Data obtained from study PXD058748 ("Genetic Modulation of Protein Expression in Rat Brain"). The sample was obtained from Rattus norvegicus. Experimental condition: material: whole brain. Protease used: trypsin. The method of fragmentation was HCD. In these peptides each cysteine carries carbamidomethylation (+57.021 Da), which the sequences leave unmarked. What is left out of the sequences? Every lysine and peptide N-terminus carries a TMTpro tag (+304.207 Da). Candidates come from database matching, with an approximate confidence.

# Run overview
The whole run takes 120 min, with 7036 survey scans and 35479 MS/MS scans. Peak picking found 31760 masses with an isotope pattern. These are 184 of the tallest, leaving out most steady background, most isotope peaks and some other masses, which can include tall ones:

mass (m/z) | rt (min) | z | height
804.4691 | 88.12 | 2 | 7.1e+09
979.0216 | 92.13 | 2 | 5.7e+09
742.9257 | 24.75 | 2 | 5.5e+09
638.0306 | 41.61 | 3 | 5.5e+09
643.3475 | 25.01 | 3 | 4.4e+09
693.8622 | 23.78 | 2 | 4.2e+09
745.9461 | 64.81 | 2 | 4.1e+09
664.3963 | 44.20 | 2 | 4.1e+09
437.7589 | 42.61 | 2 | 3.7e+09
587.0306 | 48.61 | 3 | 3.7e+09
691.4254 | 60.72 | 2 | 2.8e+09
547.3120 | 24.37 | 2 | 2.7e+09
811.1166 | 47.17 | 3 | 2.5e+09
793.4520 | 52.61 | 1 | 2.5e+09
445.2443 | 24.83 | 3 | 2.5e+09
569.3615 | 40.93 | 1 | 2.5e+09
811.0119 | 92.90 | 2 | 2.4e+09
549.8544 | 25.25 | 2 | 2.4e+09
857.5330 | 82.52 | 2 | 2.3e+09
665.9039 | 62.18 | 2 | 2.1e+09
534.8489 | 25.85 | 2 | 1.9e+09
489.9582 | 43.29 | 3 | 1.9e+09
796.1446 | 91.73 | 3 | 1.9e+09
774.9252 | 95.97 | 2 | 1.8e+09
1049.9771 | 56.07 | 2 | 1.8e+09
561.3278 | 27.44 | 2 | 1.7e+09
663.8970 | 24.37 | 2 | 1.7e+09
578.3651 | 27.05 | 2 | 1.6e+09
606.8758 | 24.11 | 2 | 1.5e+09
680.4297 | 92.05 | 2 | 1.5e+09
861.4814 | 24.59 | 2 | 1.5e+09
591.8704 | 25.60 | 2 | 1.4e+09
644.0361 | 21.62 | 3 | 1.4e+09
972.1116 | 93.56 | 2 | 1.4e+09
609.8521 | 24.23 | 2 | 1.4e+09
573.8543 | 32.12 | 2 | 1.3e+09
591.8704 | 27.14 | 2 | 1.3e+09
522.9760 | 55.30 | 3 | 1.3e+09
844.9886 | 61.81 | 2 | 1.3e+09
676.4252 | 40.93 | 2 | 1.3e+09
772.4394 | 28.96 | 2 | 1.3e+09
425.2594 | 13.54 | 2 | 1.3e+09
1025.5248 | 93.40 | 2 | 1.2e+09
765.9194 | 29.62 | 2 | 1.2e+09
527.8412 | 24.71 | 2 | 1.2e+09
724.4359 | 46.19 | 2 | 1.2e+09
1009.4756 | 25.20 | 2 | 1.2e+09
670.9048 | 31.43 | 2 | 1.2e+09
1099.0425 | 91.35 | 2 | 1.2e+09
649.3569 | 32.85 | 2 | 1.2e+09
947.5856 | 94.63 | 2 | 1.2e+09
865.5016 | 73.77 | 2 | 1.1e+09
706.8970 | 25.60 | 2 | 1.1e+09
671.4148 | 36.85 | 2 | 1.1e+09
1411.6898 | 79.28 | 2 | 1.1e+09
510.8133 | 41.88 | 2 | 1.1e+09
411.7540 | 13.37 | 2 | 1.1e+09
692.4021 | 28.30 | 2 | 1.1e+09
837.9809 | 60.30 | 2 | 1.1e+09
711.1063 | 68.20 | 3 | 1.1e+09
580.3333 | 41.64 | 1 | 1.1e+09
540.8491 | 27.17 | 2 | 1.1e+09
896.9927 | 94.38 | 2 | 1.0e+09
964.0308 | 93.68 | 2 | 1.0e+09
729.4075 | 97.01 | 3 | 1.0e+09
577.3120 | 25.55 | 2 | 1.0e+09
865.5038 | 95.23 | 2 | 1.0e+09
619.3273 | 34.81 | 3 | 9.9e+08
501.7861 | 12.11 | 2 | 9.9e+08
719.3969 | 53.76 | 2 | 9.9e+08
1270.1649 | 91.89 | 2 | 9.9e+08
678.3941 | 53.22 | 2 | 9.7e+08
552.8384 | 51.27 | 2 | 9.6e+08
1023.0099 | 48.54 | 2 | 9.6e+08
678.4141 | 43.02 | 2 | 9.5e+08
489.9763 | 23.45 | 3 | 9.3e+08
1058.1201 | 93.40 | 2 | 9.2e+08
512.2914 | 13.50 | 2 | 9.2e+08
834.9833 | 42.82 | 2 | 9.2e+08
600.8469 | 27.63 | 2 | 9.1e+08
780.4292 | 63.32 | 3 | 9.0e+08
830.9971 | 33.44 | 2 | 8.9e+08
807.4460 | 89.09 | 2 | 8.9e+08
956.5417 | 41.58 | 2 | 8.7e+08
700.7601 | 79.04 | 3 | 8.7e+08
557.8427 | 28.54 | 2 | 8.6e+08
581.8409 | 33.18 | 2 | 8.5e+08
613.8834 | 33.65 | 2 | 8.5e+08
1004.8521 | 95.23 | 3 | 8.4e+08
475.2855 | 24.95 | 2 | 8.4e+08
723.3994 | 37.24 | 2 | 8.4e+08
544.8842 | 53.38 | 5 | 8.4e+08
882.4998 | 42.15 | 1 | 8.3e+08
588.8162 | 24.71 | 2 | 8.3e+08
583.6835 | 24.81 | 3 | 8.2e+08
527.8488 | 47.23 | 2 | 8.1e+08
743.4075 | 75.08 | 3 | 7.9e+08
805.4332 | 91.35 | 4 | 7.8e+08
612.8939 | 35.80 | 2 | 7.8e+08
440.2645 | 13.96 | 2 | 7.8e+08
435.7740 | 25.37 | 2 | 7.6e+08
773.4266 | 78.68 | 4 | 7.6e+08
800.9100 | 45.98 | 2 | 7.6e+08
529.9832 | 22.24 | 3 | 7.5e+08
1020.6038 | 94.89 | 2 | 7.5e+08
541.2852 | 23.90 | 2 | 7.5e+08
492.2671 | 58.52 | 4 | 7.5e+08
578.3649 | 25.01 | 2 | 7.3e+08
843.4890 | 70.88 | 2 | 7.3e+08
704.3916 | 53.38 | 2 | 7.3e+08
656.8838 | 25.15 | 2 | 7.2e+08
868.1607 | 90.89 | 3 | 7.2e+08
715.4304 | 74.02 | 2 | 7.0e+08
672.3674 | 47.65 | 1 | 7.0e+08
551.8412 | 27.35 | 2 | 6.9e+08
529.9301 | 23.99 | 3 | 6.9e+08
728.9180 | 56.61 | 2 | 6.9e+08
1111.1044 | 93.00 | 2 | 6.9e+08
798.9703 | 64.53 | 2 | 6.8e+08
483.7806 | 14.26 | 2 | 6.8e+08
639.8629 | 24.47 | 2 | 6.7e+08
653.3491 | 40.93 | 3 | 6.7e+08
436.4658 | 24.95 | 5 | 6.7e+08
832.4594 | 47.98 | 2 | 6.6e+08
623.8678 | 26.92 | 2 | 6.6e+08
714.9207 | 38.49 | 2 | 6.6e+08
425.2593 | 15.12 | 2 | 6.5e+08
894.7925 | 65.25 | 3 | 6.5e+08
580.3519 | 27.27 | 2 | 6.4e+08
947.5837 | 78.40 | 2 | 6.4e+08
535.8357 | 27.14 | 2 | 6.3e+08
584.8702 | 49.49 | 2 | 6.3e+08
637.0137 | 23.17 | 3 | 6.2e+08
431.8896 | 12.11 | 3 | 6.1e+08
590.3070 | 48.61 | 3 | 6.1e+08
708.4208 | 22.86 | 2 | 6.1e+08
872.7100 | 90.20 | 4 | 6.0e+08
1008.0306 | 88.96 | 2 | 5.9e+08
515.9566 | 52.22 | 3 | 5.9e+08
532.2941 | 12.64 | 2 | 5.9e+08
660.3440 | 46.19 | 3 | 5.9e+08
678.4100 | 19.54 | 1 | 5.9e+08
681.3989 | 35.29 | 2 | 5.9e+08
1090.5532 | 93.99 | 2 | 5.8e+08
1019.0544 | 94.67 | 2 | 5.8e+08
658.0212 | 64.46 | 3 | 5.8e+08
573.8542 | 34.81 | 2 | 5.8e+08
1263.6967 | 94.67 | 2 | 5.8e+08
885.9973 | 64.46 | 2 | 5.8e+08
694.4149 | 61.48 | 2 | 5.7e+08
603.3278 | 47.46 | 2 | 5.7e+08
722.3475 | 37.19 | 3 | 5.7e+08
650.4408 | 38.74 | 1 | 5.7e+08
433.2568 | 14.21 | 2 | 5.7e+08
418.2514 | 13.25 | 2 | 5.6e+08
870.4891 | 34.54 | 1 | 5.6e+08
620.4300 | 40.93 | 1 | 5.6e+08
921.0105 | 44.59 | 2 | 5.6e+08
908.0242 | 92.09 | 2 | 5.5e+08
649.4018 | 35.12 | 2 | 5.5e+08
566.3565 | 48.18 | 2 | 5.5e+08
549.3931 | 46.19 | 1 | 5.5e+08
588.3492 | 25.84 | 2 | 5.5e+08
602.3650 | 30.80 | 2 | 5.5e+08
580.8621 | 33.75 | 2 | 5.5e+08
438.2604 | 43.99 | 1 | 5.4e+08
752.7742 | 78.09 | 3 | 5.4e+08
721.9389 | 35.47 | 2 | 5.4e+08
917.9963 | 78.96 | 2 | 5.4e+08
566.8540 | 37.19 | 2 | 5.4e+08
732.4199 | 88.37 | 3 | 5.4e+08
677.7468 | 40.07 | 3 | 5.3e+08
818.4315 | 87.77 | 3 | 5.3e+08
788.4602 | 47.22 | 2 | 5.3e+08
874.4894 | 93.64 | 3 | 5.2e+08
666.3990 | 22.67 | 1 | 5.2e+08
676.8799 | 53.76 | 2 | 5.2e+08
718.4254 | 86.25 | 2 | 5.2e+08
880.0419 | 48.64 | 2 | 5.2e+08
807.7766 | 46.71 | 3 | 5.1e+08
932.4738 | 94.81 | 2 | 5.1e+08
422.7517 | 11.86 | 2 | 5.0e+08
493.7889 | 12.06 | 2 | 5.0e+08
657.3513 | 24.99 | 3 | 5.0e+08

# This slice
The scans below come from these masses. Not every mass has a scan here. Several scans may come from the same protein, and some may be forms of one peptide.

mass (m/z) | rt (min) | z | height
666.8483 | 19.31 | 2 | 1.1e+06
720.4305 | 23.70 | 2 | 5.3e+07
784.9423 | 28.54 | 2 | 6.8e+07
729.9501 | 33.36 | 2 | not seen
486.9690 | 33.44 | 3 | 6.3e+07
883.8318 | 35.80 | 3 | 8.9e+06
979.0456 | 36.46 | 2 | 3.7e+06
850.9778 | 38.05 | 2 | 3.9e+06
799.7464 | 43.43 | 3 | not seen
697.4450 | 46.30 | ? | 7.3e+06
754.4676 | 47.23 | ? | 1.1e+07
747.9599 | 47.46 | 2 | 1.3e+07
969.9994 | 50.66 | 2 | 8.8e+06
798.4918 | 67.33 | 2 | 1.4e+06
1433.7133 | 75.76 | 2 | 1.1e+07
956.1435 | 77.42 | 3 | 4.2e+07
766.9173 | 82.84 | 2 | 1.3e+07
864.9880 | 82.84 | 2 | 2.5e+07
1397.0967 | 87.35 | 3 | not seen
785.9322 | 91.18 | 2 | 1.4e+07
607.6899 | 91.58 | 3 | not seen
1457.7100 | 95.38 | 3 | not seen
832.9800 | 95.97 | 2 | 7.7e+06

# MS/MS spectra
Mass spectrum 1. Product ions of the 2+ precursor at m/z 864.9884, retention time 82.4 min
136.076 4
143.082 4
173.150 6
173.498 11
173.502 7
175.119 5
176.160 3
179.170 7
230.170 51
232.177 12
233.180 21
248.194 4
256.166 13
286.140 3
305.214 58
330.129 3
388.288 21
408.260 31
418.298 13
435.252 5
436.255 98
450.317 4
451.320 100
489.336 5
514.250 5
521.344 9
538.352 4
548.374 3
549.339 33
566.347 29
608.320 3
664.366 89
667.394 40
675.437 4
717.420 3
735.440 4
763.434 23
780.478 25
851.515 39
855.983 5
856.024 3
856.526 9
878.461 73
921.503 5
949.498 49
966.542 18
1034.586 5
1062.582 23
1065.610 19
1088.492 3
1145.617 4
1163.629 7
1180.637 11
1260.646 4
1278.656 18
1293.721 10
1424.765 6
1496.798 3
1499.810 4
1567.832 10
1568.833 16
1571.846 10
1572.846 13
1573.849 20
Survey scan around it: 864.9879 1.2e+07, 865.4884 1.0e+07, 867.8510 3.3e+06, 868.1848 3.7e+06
Assignment: MIDVDALTDK
Chance of being right: 0.99
Labelled peaks:
451.320 y1
436.255 b1
664.366 b3
878.461 b5
305.214 whole tag
949.498 b6
667.394 y3
851.515 y5
549.339 b2
408.260 a1
566.347 y2
780.478 y4
1062.582 b7
763.434 b4
1065.610 y7
1278.656 b9
966.542 y6
1180.637 y8
1293.721 y9
521.344 a2
1163.629 b8
921.503 a6
855.983 precursor-H2O++
1034.586 a7
735.440 a4
1145.617 b8-H2O
1260.646 b9-H2O
330.129 int(DVD)
286.140 int(VDA)

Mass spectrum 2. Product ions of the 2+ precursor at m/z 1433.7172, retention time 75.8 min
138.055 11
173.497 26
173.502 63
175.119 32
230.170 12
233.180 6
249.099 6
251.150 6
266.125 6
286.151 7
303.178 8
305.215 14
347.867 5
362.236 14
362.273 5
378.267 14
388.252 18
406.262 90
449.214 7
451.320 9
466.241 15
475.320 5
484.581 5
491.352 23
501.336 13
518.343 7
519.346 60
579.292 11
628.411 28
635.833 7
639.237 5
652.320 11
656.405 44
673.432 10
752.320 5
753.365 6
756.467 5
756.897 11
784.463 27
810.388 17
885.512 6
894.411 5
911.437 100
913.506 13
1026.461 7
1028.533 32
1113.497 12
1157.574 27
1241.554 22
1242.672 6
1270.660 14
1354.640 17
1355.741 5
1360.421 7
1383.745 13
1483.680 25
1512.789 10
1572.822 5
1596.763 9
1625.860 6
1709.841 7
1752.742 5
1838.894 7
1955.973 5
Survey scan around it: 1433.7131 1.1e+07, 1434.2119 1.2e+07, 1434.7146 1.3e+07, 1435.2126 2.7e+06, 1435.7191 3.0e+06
Assignment: TIHQEDELIEIQSDTGTWYQR
Chance of being right: 0.99
Labelled peaks:
911.437 y7
406.262 b1
519.346 b2
656.405 b3
1028.533 b6
175.119 y1
628.411 a3
1157.574 b7
784.463 b4
1483.680 y12
491.352 a2
1241.554 y10
810.388 y6
1354.640 y11
466.241 y3
305.215 whole tag
1270.660 b8
378.267 a1
913.506 b5
1383.745 b9
501.336 b2-H2O
1113.497 y9
652.320 y4
756.897 b10++
1512.789 b10
1596.763 y13
303.178 y2
1838.894 y15
1709.841 y14
286.151 y2-NH3
1026.461 y8
449.214 y3-NH3
251.150 int(IH)
753.365 y5
1242.672 a8
266.125 int(HQ)
1625.860 b11
885.512 a5
1355.741 a9
756.467 a4
894.411 y7-NH3
1955.973 b14

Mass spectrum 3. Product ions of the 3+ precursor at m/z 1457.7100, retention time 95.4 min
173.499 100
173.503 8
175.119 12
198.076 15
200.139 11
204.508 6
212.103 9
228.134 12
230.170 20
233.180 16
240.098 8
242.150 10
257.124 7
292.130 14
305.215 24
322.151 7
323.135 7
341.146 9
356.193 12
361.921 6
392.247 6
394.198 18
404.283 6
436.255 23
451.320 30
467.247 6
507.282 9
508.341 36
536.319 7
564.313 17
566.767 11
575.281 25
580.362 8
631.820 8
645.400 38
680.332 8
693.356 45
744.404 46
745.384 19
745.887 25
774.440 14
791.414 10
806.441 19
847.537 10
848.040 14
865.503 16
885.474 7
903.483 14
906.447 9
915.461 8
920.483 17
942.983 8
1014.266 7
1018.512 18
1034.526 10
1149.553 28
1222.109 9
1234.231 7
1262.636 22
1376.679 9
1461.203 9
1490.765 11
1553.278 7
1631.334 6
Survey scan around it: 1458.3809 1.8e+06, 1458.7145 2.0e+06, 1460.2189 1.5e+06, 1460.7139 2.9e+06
Assignment: MQELNNDINLQQTVIYQASQALNCCVDEEHGK
Chance of being right: 0.90
Labelled peaks:
693.356 b3
645.400 y3
508.341 y2
451.320 y1
1149.553 b7
305.215 whole tag
436.255 b1
1262.636 b8
806.441 b4
1018.512 y6
920.483 b5
564.313 b2
903.483 y5
774.440 y4
356.193 int(NLQ)
1034.526 b6
1376.679 b9
536.319 a2
885.474 y5-H2O

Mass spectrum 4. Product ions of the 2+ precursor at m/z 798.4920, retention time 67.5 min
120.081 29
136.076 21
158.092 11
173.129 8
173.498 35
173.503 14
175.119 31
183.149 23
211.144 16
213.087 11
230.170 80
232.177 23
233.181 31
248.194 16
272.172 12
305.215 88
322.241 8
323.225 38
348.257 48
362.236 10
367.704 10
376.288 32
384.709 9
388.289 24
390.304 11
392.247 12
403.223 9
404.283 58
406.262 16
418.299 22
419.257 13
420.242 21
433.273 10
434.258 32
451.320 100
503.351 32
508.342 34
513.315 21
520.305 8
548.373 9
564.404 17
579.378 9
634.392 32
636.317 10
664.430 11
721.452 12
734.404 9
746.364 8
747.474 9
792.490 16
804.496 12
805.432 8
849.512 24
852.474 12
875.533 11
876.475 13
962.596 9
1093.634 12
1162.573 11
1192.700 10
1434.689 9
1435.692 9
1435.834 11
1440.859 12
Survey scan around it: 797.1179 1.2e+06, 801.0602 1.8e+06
Assignment: VVMLGAGGVGK
Chance of being right: 0.99
Labelled peaks:
451.320 y1
305.215 whole tag
404.283 b1
508.342 y2
503.351 b2
376.288 a1
634.392 b3
849.512 y7
792.490 y6
721.452 y5
1093.634 y9
804.496 b5
664.430 y4
875.533 b6
1192.700 y10
962.596 y8
747.474 b4

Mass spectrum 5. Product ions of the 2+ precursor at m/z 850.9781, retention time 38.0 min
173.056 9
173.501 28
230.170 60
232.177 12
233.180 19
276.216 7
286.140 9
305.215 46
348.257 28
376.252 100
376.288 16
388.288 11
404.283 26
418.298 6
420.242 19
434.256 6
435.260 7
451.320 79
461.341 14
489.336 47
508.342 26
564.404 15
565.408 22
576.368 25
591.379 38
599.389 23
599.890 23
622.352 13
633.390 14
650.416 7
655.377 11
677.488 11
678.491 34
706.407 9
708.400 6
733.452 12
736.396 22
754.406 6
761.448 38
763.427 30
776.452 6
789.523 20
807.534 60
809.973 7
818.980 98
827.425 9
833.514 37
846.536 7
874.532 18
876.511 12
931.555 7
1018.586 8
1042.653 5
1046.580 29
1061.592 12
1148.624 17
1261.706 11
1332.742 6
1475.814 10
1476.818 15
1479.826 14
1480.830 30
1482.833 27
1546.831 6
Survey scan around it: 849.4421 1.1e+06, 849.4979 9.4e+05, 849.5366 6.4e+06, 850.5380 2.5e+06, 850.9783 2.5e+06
Assignment: AISGQLGDM(ox)GK
Chance of being right: 0.99
Labelled peaks:
376.252 b1
818.980 precursor-CH4SO++
451.320 y1
489.336 b2
305.215 whole tag
591.379 y3-CH4SO
761.448 b5
763.427 y5-CH4SO
1046.580 b8
348.257 a1
508.342 y2
576.368 b3
874.532 b6
1148.624 y9-CH4SO
461.341 a2
633.390 b4
876.511 y6-CH4SO
1061.592 y8-CH4SO
733.452 a5
1261.706 y10-CH4SO
655.377 y3
286.140 int(LGD)
827.425 y5
706.407 y4-CH4SO
1018.586 a8
931.555 b7
846.536 a6

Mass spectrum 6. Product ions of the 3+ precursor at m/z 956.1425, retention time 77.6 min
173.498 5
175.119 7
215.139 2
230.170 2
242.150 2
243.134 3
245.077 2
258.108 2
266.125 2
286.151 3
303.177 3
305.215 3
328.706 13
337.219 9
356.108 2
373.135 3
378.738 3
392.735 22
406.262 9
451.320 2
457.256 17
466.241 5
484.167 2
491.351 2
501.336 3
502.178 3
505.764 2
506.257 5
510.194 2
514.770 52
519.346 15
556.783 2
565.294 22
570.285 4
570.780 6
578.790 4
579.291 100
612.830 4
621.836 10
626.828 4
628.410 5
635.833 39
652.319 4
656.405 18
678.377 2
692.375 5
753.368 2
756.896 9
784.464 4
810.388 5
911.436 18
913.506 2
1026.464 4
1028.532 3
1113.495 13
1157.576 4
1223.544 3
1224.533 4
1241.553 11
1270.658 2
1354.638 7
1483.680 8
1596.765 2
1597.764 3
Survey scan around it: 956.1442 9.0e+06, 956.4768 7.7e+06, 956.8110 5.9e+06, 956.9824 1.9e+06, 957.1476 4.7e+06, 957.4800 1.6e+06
The same neutral mass as scan 2, in a different charge state, but 2 min later. Recurring here: scan 2's y6, y7, y8, y9, y10, y11, y12 and y13.
Assignment: TIHQEDELIEIQSDTGTWYQR
Chance of being right: 0.99
Labelled peaks:
579.291 b7++
514.770 b6++
635.833 b8++
392.735 b4++
656.405 b3
911.436 y7
457.256 b5++
519.346 b2
1113.495 y9
328.706 b3++
1241.553 y10
406.262 b1
756.896 b10++
1483.680 y12
175.119 y1
1354.638 y11
570.780 b7-NH3++
692.375 b9++
506.257 b6-NH3++
810.388 y6
628.410 a3
466.241 y3
1026.464 y8
626.828 b8-H2O++
652.319 y4
1224.533 y10-NH3
1157.576 b7
784.464 b4
570.285 b7-H2O++
303.177 y2
305.215 whole tag
373.135 int(QED)
243.134 int(EL)
501.336 b2-H2O
1597.764 y13 isotope
1028.532 b6
1223.544 y10-H2O
502.178 int(QEDE)
286.151 y2-NH3
1596.765 y13
753.368 y5
510.194 int(HQED)
266.125 int(HQ)
245.077 int(ED)
491.351 a2
505.764 b6-H2O++
258.108 int(QE)
913.506 b5
1270.658 b8
242.150 int(IQ)
215.139 int(EL-CO)

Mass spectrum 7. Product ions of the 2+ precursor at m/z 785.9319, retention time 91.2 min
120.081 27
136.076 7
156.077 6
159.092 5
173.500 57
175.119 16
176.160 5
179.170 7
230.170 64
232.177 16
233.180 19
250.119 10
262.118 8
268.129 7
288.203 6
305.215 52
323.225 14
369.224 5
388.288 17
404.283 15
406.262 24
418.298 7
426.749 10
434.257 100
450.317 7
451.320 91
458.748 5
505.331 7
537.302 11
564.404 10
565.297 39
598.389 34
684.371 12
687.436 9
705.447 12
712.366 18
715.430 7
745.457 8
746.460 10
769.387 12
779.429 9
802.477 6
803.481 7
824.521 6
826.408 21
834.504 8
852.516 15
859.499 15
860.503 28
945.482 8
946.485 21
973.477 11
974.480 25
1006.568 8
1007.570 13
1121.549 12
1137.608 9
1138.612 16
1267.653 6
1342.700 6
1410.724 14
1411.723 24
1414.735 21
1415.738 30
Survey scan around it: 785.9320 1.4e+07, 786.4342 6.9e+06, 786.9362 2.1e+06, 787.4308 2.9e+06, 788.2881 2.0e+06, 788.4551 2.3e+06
Assignment: EMFGGFFK
Chance of being right: 0.99
Labelled peaks:
434.257 b1
451.320 y1
305.215 whole tag
565.297 b2
598.389 y2
120.081 Imm-F
406.262 a1
826.408 b5
712.366 b3
859.499 y5
684.371 a3
769.387 b4
973.477 b6
537.302 a2
1137.608 y7
1006.568 y6
745.457 y3
945.482 a6
262.118 int(FGG)
802.477 y4

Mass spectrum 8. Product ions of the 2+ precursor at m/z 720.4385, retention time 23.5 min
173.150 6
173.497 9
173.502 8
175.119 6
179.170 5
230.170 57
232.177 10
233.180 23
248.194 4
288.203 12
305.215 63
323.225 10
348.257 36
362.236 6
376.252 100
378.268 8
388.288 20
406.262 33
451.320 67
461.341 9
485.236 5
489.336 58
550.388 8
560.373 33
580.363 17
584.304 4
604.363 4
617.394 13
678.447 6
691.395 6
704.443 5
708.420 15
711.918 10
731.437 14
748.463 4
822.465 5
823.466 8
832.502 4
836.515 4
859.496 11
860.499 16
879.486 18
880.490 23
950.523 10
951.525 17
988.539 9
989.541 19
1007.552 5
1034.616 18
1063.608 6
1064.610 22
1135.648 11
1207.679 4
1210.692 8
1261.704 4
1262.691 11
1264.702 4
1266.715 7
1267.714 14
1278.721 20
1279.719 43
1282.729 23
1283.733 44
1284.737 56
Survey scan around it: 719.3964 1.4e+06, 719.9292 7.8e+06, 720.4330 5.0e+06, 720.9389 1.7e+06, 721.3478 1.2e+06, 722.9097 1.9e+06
Assignment: TPTGTQVK
Chance of being right: 0.95
Labelled peaks:
451.320 y1
305.215 whole tag
406.262 b1
1034.616 y7
550.388 y2
378.268 a1
678.447 y3
604.363 b3
836.515 y5

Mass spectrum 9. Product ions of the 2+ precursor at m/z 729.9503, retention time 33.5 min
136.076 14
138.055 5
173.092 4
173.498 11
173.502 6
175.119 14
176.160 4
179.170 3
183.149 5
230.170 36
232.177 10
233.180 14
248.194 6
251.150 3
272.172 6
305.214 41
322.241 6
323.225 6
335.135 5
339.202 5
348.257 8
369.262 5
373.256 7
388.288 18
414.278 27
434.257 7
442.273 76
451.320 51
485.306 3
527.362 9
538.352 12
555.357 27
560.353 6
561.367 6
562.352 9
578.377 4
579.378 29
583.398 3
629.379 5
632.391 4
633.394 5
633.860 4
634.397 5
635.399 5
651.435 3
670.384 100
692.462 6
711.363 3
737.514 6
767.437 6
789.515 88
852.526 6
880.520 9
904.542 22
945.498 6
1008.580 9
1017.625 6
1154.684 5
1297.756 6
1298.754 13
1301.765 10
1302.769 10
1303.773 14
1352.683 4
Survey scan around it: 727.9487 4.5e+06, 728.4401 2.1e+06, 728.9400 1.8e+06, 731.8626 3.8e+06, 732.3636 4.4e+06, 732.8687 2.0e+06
Assignment: HIDPIQK
Chance of being right: 0.99
Labelled peaks:
670.384 b3
789.515 y4
442.273 b1
451.320 y1
305.214 whole tag
579.378 y2
555.357 b2
414.278 a1
904.542 y5
1008.580 b6
527.362 a2
562.352 y2-NH3
880.520 b5
561.367 y2-H2O
1017.625 y6
852.526 a5
692.462 y3
767.437 b4
339.202 int(PIQ)

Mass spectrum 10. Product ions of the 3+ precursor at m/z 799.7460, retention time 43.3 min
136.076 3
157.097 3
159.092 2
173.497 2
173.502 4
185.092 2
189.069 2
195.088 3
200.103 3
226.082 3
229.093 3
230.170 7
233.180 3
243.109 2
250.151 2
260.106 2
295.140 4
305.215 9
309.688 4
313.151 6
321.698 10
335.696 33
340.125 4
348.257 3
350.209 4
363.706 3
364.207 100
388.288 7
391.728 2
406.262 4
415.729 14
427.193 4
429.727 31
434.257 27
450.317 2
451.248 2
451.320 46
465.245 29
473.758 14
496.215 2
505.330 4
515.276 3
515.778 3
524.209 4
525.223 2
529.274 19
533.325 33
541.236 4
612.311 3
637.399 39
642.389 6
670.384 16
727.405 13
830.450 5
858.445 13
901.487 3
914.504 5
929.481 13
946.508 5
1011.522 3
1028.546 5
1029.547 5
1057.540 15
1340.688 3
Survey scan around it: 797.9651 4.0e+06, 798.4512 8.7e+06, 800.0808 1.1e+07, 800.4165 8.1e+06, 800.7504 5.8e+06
Assignment: EVHGMAQPSQNNYWK
Chance of being right: 0.99
Labelled peaks:
364.207 b4++
451.320 y1
637.399 y2
533.325 b2
335.696 b3++
429.727 b5++
465.245 b6++
434.257 b1
529.274 b7++
670.384 b3
1057.540 b7
858.445 b5
929.481 b6
727.405 b4
305.215 whole tag
642.389 a3
313.151 int(QPS)
914.504 y4
830.450 a5
1029.547 a7
1028.546 y5
505.330 a2
406.262 a1
295.140 int(QPS-H2O)
427.193 int(PSQN)
541.236 int(PSQNN)
229.093 int(NN)
1340.688 y8
200.103 int(AQ)
1011.522 y5-NH3
195.088 int(HG)
901.487 a6
157.097 int(PS-CO)
612.311 b9-H2O++
136.076 Imm-Y
185.092 int(PS)
189.069 int(GM)
260.106 int(GMA)
159.092 Imm-W
243.109 int(QN)

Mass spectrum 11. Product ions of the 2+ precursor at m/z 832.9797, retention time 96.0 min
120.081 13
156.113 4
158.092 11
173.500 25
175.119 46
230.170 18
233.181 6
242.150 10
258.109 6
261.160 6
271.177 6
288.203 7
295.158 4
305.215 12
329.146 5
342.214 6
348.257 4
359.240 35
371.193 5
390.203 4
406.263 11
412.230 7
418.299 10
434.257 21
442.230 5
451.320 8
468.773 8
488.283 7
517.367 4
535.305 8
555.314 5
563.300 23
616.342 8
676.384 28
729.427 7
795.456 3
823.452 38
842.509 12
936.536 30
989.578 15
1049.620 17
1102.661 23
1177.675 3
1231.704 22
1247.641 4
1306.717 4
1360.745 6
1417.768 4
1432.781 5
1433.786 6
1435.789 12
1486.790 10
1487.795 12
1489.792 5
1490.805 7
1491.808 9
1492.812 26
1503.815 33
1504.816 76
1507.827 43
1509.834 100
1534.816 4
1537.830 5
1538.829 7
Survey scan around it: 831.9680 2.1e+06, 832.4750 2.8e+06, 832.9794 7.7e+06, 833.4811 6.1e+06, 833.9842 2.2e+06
Assignment: EELFLLQEALR
Chance of being right: 0.99
Labelled peaks:
175.119 y1
823.452 b4
359.240 y3
936.536 b5
676.384 b3
563.300 b2
1102.661 y9
1231.704 y10
434.257 b1
1049.620 b6
989.578 y8
120.081 Imm-F
305.215 whole tag
842.509 y7
406.263 a1
158.092 y1-NH3
242.150 int(LQ)
616.342 y5
535.305 a2
488.283 y4
729.427 y6
288.203 y2
258.109 int(QE)
342.214 y3-NH3
261.160 int(LF)
271.177 y2-NH3
329.146 int(QEA)
442.230 int(LQEA)
371.193 int(LQE)
1306.717 b8
390.203 int(ELF)
1177.675 b7
795.456 a4

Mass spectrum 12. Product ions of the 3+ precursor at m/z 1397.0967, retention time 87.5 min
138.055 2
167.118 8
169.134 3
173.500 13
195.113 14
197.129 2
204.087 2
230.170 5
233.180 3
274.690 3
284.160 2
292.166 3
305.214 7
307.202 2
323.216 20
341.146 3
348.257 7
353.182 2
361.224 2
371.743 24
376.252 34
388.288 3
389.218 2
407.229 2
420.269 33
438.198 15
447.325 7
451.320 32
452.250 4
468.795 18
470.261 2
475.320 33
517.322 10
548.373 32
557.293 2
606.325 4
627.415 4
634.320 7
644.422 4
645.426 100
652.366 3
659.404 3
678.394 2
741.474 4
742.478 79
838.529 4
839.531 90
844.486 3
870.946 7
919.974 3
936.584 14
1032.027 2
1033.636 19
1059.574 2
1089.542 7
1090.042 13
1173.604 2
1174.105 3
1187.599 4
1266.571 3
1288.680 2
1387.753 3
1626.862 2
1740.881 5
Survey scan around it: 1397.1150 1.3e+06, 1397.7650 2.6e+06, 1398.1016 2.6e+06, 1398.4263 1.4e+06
Assignment: AVPSGQSQTGAVTHDPPQDPVPVSSVSLIPPPPPPK
Chance of being right: 0.99
Labelled peaks:
645.426 y3
839.531 y5
742.478 y4
376.252 b1
475.320 b2
420.269 y5++
548.373 y2
451.320 y1
371.743 y4++
323.216 y3++
1033.636 y7
468.795 y6++
438.198 int(DPPQ)
195.113 int(PP)
936.584 y6
1090.042 b19++ isotope
517.322 y7++
167.118 int(PP-CO)
348.257 a1
447.325 a2
1089.542 b19++
305.214 whole tag
870.946 b15++
634.320 int(PPQDPV)
1740.881 b15
627.415 y3-H2O
1187.599 b21++
1387.753 b12
292.166 int(PPP)
274.690 y2++
341.146 int(PQD)
659.404 b4
169.134 int(VP-CO)
844.486 b6
284.160 int(VPS)
1288.680 b11
1059.574 b8
389.218 int(PPPP)
470.261 int(PVSSV)
1032.027 b18++
557.293 int(PVSSVS)
197.129 int(VP)

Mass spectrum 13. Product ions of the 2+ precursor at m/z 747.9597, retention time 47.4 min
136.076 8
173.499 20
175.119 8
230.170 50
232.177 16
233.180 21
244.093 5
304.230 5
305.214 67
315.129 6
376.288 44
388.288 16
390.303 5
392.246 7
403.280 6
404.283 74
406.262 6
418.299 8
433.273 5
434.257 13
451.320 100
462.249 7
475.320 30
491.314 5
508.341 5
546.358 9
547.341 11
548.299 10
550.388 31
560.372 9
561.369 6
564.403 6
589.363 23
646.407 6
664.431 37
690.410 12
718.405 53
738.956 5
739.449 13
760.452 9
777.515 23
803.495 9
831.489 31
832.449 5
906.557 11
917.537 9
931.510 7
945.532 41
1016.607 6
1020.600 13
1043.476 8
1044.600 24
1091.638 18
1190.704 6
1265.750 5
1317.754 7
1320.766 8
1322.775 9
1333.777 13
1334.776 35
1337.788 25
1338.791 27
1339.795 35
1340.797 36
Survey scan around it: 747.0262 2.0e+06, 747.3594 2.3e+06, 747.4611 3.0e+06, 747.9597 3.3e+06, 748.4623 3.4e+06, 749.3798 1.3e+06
Assignment: VANELNVK
Chance of being right: 0.99
Labelled peaks:
451.320 y1
404.283 b1
305.214 whole tag
718.405 b4
376.288 a1
945.532 b6
664.431 y3
550.388 y2
831.489 b5
475.320 b2
1044.600 b7
777.515 y4
589.363 b3
1091.638 y7
1020.600 y6
739.449 precursor-NH3++
690.410 a4
906.557 y5
803.495 a5
917.537 a6
315.129 int(ANE)
1016.607 a7
561.369 a3
738.956 precursor-H2O++
244.093 int(NE)

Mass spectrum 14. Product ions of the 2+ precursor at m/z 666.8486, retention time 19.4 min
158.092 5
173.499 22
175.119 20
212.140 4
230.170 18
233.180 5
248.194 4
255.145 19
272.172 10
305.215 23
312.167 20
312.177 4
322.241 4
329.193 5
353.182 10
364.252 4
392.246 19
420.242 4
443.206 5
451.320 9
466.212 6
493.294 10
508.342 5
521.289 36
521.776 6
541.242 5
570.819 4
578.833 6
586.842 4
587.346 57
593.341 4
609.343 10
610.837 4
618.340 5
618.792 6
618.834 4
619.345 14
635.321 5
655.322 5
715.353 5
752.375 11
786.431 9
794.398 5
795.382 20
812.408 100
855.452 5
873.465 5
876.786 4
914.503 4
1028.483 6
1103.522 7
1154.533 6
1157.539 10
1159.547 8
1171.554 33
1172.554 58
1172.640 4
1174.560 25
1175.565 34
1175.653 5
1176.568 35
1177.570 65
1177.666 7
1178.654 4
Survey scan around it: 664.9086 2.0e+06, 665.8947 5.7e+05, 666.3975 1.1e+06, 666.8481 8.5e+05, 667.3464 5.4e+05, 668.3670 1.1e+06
Assignment: SEPPASMGPR
Chance of being right: 0.99
Labelled peaks:
812.408 y8
521.289 b2
305.215 whole tag
175.119 y1
795.382 y8-NH3
312.167 y3-NH3
392.246 b1
255.145 y2-NH3
272.172 y2
353.182 int(PPAS)
493.294 a2
786.431 b5
618.340 b3
541.242 int(PPASMG)
443.206 y4-NH3
855.452 b6-H2O
873.465 b6
158.092 y1-NH3
794.398 y8-H2O
329.193 y3
715.353 y7
364.252 a1

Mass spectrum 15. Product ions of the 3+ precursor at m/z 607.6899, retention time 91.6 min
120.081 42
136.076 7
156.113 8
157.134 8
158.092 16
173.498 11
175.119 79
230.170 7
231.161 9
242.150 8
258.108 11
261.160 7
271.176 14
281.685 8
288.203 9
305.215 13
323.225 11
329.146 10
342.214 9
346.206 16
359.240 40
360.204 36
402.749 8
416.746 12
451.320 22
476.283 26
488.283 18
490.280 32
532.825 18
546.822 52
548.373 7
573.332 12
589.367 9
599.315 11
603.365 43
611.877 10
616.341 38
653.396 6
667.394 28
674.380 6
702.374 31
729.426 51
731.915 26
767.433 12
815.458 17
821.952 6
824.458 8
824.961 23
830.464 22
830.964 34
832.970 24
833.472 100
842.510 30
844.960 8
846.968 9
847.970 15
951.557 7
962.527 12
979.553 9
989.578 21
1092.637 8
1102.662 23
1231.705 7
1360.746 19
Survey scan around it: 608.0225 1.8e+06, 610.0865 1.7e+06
Relative to scan 11, this peptide measures about 156.10 Da heavier. The peaks in common include that scan's y3, y4, y5, y6, y7, y8, y9 and y10. Shifted by that mass: scan 11's b4 to 979.553 (b5 here), b5 to 1092.637 (b6 here).
Assignment: REELFLLQEALR
Chance of being right: 0.99
Labelled peaks:
175.119 y1
546.822 b6++
729.426 y6
603.365 b7++
120.081 Imm-F
359.240 y3
616.341 y5
360.204 b3++
490.280 b5++
702.374 b3-NH3
842.510 y7
667.394 b8++
731.915 b9++
1102.662 y9
989.578 y8
1360.746 y11
488.283 y4
815.458 b4-NH3
158.092 y1-NH3
271.176 y2-NH3
305.215 whole tag
767.433 b10++
962.527 b5-NH3
573.332 b2-NH3
416.746 b4++
599.315 y5-NH3
258.108 int(QE)
329.146 int(QEA)
342.214 y3-NH3
288.203 y2
231.161 b1++
979.553 b5
242.150 int(LQ)
1092.637 b6
1231.705 y10
951.557 a5
261.160 int(LF)

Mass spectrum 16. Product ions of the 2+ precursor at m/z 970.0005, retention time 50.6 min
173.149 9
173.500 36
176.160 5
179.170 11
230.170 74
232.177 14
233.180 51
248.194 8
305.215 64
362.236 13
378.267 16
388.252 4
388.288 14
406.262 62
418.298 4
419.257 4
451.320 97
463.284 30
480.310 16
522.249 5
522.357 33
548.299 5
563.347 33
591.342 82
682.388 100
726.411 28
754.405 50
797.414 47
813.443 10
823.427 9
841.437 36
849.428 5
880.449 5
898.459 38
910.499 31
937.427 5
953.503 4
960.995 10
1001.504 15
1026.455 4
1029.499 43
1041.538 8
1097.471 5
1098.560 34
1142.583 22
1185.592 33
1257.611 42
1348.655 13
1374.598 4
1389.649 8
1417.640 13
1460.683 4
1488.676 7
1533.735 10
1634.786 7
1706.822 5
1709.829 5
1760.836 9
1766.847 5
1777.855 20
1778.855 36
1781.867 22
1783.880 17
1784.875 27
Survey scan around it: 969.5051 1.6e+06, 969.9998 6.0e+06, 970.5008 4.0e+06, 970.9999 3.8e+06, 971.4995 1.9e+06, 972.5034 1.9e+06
Assignment: TGQYSGMLDCAK
Chance of being right: 0.99
Labelled peaks:
682.388 y3
451.320 y1
591.342 b3
305.215 whole tag
406.262 b1
754.405 b4
797.414 y4
1029.499 b7
1257.611 b9
898.459 b6
841.437 b5
1098.560 y7
563.347 a3
1185.592 y8
522.357 y2
910.499 y5
463.284 b2
726.411 a4
1142.583 b8
378.267 a1
1001.504 a7
1348.655 y9
1417.640 b10
960.995 precursor-H2O++
1533.735 y11
813.443 a5
823.427 b5-H2O
1389.649 a10
1041.538 y6
1488.676 b11
880.449 b6-H2O
1460.683 a11

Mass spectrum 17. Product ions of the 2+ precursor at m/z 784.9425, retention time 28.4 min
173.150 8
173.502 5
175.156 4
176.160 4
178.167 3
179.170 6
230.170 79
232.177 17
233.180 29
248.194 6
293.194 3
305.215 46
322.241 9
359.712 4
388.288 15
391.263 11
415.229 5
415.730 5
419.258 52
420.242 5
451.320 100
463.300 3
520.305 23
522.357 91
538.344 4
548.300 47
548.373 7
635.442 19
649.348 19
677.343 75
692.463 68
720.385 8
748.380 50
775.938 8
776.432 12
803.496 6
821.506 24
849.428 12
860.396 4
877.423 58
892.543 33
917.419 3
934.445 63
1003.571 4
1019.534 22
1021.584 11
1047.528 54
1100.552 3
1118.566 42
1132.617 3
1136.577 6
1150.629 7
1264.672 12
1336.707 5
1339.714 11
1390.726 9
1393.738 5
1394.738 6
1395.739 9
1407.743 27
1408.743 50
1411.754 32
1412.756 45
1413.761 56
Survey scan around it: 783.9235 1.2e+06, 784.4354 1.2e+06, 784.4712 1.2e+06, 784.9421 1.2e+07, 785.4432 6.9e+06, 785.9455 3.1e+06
Assignment: NEEAEGLAK
Chance of being right: 0.99
Labelled peaks:
451.320 y1
522.357 y2
677.343 b3
692.463 y4
934.445 b6
877.423 b5
1047.528 b7
419.258 b1
748.380 b4
548.300 b2
305.215 whole tag
1118.566 b8
892.543 y6
821.506 y5
520.305 a2
1019.534 a7
635.442 y3
649.348 a3
776.432 precursor-NH3++
849.428 a5
1021.584 y7
391.263 a1
720.385 a4
775.938 precursor-H2O++
1150.629 y8
803.496 y5-H2O
1003.571 y7-H2O
860.396 b5-NH3
1132.617 y8-H2O
917.419 b6-NH3
1100.552 b8-H2O

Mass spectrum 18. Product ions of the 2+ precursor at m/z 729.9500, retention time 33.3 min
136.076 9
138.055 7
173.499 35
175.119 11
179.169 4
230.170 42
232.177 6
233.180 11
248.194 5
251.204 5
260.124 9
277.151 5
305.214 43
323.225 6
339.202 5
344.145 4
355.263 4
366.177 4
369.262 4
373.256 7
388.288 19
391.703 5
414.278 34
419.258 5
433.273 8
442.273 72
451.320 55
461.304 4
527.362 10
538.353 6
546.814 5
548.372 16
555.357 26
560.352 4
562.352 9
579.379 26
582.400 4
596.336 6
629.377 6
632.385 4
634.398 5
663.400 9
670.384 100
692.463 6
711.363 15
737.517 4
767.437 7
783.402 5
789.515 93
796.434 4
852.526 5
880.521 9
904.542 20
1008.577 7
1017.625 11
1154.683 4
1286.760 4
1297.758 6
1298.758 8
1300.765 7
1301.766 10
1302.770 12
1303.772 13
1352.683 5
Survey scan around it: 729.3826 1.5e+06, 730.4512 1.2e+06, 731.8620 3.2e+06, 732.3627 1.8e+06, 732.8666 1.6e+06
Same precursor as scan 9 and at about the same time. Shared peaks include scan 9's b5, b6, y1, y2, y3, y4, y5 and y6.
Assignment: HIDPIQK
Chance of being right: 0.99
Labelled peaks:
670.384 b3
789.515 y4
442.273 b1
451.320 y1
305.214 whole tag
414.278 a1
555.357 b2
579.379 y2
904.542 y5
1017.625 y6
527.362 a2
562.352 y2-NH3
880.521 b5
1008.577 b6
767.437 b4
692.463 y3
852.526 a5
339.202 int(PIQ)

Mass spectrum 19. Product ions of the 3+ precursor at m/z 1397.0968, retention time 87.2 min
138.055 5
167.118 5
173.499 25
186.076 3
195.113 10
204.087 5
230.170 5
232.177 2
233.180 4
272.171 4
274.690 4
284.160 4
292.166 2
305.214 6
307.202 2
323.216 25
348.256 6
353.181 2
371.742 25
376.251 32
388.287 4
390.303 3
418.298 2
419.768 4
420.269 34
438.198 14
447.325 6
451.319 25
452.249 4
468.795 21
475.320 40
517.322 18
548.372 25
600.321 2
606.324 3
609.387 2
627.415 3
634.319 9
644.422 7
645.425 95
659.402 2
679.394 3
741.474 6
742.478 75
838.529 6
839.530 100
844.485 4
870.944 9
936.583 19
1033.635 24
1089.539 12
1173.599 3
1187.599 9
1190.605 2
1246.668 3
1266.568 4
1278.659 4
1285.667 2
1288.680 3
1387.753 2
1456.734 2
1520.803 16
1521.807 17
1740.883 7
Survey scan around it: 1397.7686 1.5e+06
Same precursor as scan 12 and at about the same time. Shared peaks include scan 12's y4, y4++, y5, y5++, y6, y6++, y7 and y7++.
Assignment: AVPSGQSQTGAVTHDPPQDPVPVSSVSLIPPPPPPK
Chance of being right: 0.90
Labelled peaks:
839.530 y5
645.425 y3
742.478 y4
475.320 b2
420.269 y5++
376.251 b1
548.372 y2
323.216 y3++
371.742 y4++
451.319 y1
1033.635 y7
468.795 y6++
936.583 y6
517.322 y7++
438.198 int(DPPQ)
1089.539 b19++
195.113 int(PP)
870.944 b15++
1187.599 b21++
634.319 int(PPQDPV)
1740.883 b15
447.325 a2
305.214 whole tag
348.256 a1
167.118 int(PP-CO)
844.485 b6
284.160 int(VPS)
274.690 y2++
1288.680 b11
627.415 y3-H2O
292.166 int(PPP)
1285.667 b23++
1456.734 b27-H2O++
659.402 b4
1387.753 b12

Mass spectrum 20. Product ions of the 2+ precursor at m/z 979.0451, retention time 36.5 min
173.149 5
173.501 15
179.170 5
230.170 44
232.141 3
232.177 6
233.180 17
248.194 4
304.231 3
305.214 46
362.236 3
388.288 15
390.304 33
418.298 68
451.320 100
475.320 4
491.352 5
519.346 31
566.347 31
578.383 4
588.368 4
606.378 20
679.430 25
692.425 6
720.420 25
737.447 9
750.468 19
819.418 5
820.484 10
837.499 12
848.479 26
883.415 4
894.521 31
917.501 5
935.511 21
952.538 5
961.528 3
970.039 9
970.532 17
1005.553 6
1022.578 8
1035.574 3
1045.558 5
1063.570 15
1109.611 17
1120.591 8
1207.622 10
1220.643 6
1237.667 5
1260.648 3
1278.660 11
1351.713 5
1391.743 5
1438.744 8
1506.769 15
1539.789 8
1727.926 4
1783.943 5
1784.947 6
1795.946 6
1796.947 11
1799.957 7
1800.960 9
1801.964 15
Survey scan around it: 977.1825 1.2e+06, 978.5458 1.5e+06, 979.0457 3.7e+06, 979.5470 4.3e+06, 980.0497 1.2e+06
Assignment: LTSNQSQGSALDK
Chance of being right: 0.99
Labelled peaks:
451.320 y1
418.298 b1
305.214 whole tag
390.304 a1
519.346 b2
566.347 y2
894.521 y6
848.479 b5
720.420 b4
679.430 y3
935.511 b6
606.378 b3
750.468 y4
970.532 precursor-NH3++
1109.611 y8
1506.769 b12
1063.570 b7
837.499 y5
1278.660 b10
1207.622 b9
820.484 a5
970.039 precursor-H2O++
1022.578 y7
1438.744 y11
1539.789 y12
1120.591 b8
1005.553 y7-NH3
692.425 a4
1220.643 y9-NH3
1391.743 b11
1045.558 b7-H2O
1351.713 y10
491.352 a2
917.501 b6-H2O
1237.667 y9
588.368 b3-H2O
578.383 a3
1035.574 a7
1260.648 b10-H2O

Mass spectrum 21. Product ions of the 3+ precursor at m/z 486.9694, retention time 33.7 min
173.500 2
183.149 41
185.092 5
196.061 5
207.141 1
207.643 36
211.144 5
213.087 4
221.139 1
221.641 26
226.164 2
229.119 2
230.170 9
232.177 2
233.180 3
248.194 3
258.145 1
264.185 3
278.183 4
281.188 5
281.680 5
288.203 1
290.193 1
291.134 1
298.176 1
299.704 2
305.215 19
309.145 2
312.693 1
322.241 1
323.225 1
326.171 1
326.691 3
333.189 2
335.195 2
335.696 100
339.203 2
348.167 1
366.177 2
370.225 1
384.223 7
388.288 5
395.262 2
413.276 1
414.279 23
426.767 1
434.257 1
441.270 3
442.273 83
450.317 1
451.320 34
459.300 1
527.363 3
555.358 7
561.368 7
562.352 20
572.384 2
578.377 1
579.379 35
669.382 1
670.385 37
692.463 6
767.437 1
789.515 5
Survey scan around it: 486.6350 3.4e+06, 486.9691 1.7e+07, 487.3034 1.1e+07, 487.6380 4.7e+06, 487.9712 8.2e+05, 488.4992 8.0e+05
The same neutral mass as scan 9, at another charge and at about the same time. Shared peaks include that scan's b1, b2, b3, b4, y1, y2, y3 and y4.
Assignment: HIDPIQK
Chance of being right: 0.99
Labelled peaks:
335.696 b3++
442.273 b1
183.149 int(PI-CO)
670.385 b3
579.379 y2
451.320 y1
221.641 b1++
414.279 a1
562.352 y2-NH3
305.215 whole tag
555.358 b2
561.368 y2-H2O
384.223 b4++
692.463 y3
211.144 int(PI)
185.092 int(DP-CO)
789.515 y4
281.680 y2-NH3++
213.087 int(DP)
278.183 b2++
527.363 a2
326.691 b3-H2O++
226.164 y1++
339.203 int(PIQ)
229.119 int(ID)
395.262 y4++
290.193 y2++
326.171 int(IDP)
767.437 b4

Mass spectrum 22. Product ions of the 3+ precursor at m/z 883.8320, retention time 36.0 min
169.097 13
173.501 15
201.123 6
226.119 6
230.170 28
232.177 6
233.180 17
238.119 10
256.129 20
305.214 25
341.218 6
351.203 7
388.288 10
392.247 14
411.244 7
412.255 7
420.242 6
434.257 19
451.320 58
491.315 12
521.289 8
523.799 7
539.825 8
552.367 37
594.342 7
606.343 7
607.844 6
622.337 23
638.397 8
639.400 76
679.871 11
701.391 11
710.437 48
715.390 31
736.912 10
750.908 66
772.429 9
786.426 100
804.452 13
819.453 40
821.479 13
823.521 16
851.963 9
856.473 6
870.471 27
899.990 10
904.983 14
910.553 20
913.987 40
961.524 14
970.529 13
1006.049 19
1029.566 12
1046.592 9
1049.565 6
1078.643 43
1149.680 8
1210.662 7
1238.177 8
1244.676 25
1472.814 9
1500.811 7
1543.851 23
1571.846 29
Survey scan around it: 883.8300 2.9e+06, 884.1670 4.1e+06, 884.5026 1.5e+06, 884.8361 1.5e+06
Assignment: SVSSRPQPAGSAAAPASLASTK
Chance of being right: 0.99
Labelled peaks:
786.426 b14++
639.400 y3
750.908 b13++
451.320 y1
710.437 y4
1078.643 y8
913.987 b17++
552.367 y2
715.390 b12++
1571.846 b14
870.471 b16++
305.214 whole tag
1543.851 a14
910.553 y6
256.129 int(PAS)
1006.049 b19++
823.521 y5
904.983 b17-H2O++
392.247 b1
961.524 b18-H2O++
804.452 b5-NH3
821.479 b5
169.097 int(PA)
970.529 b18++
1029.566 b7-NH3
491.315 b2
679.871 b11++
238.119 int(PAS-H2O)
1472.814 a13
1046.592 b7
1149.680 y9
539.825 y8++
1500.811 b13
411.244 b5++
523.799 b7++
226.119 int(PQ)
201.123 int(SL)
1049.565 b20++
607.844 b9++

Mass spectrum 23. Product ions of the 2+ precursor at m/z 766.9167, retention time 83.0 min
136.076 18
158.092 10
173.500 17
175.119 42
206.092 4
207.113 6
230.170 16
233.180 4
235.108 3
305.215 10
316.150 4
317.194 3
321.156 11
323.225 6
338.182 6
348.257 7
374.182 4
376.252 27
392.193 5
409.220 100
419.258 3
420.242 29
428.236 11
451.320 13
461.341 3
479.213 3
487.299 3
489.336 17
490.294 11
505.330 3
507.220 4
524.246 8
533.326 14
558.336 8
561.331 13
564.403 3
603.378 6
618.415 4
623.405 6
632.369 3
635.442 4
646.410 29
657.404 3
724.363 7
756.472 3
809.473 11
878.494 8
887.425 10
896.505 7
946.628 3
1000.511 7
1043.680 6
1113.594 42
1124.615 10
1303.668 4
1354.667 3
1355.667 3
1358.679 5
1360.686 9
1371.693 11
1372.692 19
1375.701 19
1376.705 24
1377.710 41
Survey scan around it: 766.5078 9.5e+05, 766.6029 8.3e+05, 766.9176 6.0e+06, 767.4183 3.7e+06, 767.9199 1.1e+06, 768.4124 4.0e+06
Assignment: DLLYSIDAYR
Chance of being right: 0.99
Labelled peaks:
409.220 y3
175.119 y1
1113.594 y9
646.410 b3
420.242 b1
136.076 Imm-Y
533.326 b2
321.156 y2-NH3
809.473 b4
305.215 whole tag
1124.615 b7
158.092 y1-NH3
887.425 y7
878.494 b5-H2O
524.246 y4
1000.511 y8
896.505 b5
724.363 y6
207.113 int(AY-CO)
338.182 y2
392.193 y3-NH3
507.220 y4-NH3
316.150 int(SID)
618.415 a3
235.108 int(AY)
505.330 a2
479.213 int(YSID)

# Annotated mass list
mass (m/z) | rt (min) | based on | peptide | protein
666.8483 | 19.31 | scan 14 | SEPPASMGPR | Arhgap32
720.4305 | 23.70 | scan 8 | TPTGTQVK | Pclo
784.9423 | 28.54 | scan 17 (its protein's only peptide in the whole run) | NEEAEGLAK | Rab23 (rests on one peptide)
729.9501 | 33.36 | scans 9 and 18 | HIDPIQK | Pclo
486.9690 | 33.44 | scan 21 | HIDPIQK | Pclo
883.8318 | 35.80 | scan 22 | SVSSRPQPAGSAAAPASLASTK | Synrg
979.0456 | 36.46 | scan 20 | LTSNQSQGSALDK | Kif21b
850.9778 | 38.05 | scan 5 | AISGQLGDM(ox)GK | Pclo
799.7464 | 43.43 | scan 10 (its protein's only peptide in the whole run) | EVHGMAQPSQNNYWK | Sdf2 (rests on one peptide)
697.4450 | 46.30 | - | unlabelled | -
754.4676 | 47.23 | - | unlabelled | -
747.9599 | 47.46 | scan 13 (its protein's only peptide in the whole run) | VANELNVK | Slc66a2 (rests on one peptide)
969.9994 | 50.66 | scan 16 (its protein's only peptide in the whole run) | TGQYSGMLDCAK | Slc25a25 (rests on one peptide)
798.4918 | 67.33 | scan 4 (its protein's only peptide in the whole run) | VVMLGAGGVGK | Rit2 (rests on one peptide)
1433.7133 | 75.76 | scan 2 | TIHQEDELIEIQSDTGTWYQR | Sv2a
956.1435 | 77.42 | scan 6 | TIHQEDELIEIQSDTGTWYQR | Sv2a
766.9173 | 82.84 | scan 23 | DLLYSIDAYR | Anln
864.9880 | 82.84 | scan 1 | MIDVDALTDK | Xpnpep1
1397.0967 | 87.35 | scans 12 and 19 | AVPSGQSQTGAVTHDPPQDPVPVSSVSLIPPPPPPK | Arhgap32
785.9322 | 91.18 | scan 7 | EMFGGFFK | Snx5
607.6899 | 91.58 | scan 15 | REELFLLQEALR | Kif21b
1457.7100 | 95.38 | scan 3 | MQELNNDINLQQTVIYQASQALNCCVDEEHGK | Anln
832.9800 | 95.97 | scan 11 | EELFLLQEALR | Kif21b

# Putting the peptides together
- Scans 3 and 23: 2 peptides of Anillin, actin binding protein (Anln, A0A8I6AE50). These scans cover residues 658-667 and 710-741 of its 1134 residues.
- Scans 5, 8, 9, 18 and 21: 3 peptides of Protein piccolo (Pclo, Q9JKS6). These scans cover residues 796-802, 1065-1075 and 1099-1106 of its 5085 residues.
- Scans 11, 15 and 20: 3 peptides of Kinesin-like protein KIF21B (Kif21b, F1M5N7). These scans cover residues 943-954 and 1253-1265 of its 1634 residues.
- Scans 12, 14 and 19: 2 peptides of Rho GTPase activating protein 32 (Arhgap32, A0ABK0LN08). These scans cover residues 1027-1062 and 1550-1559 of its 2112 residues.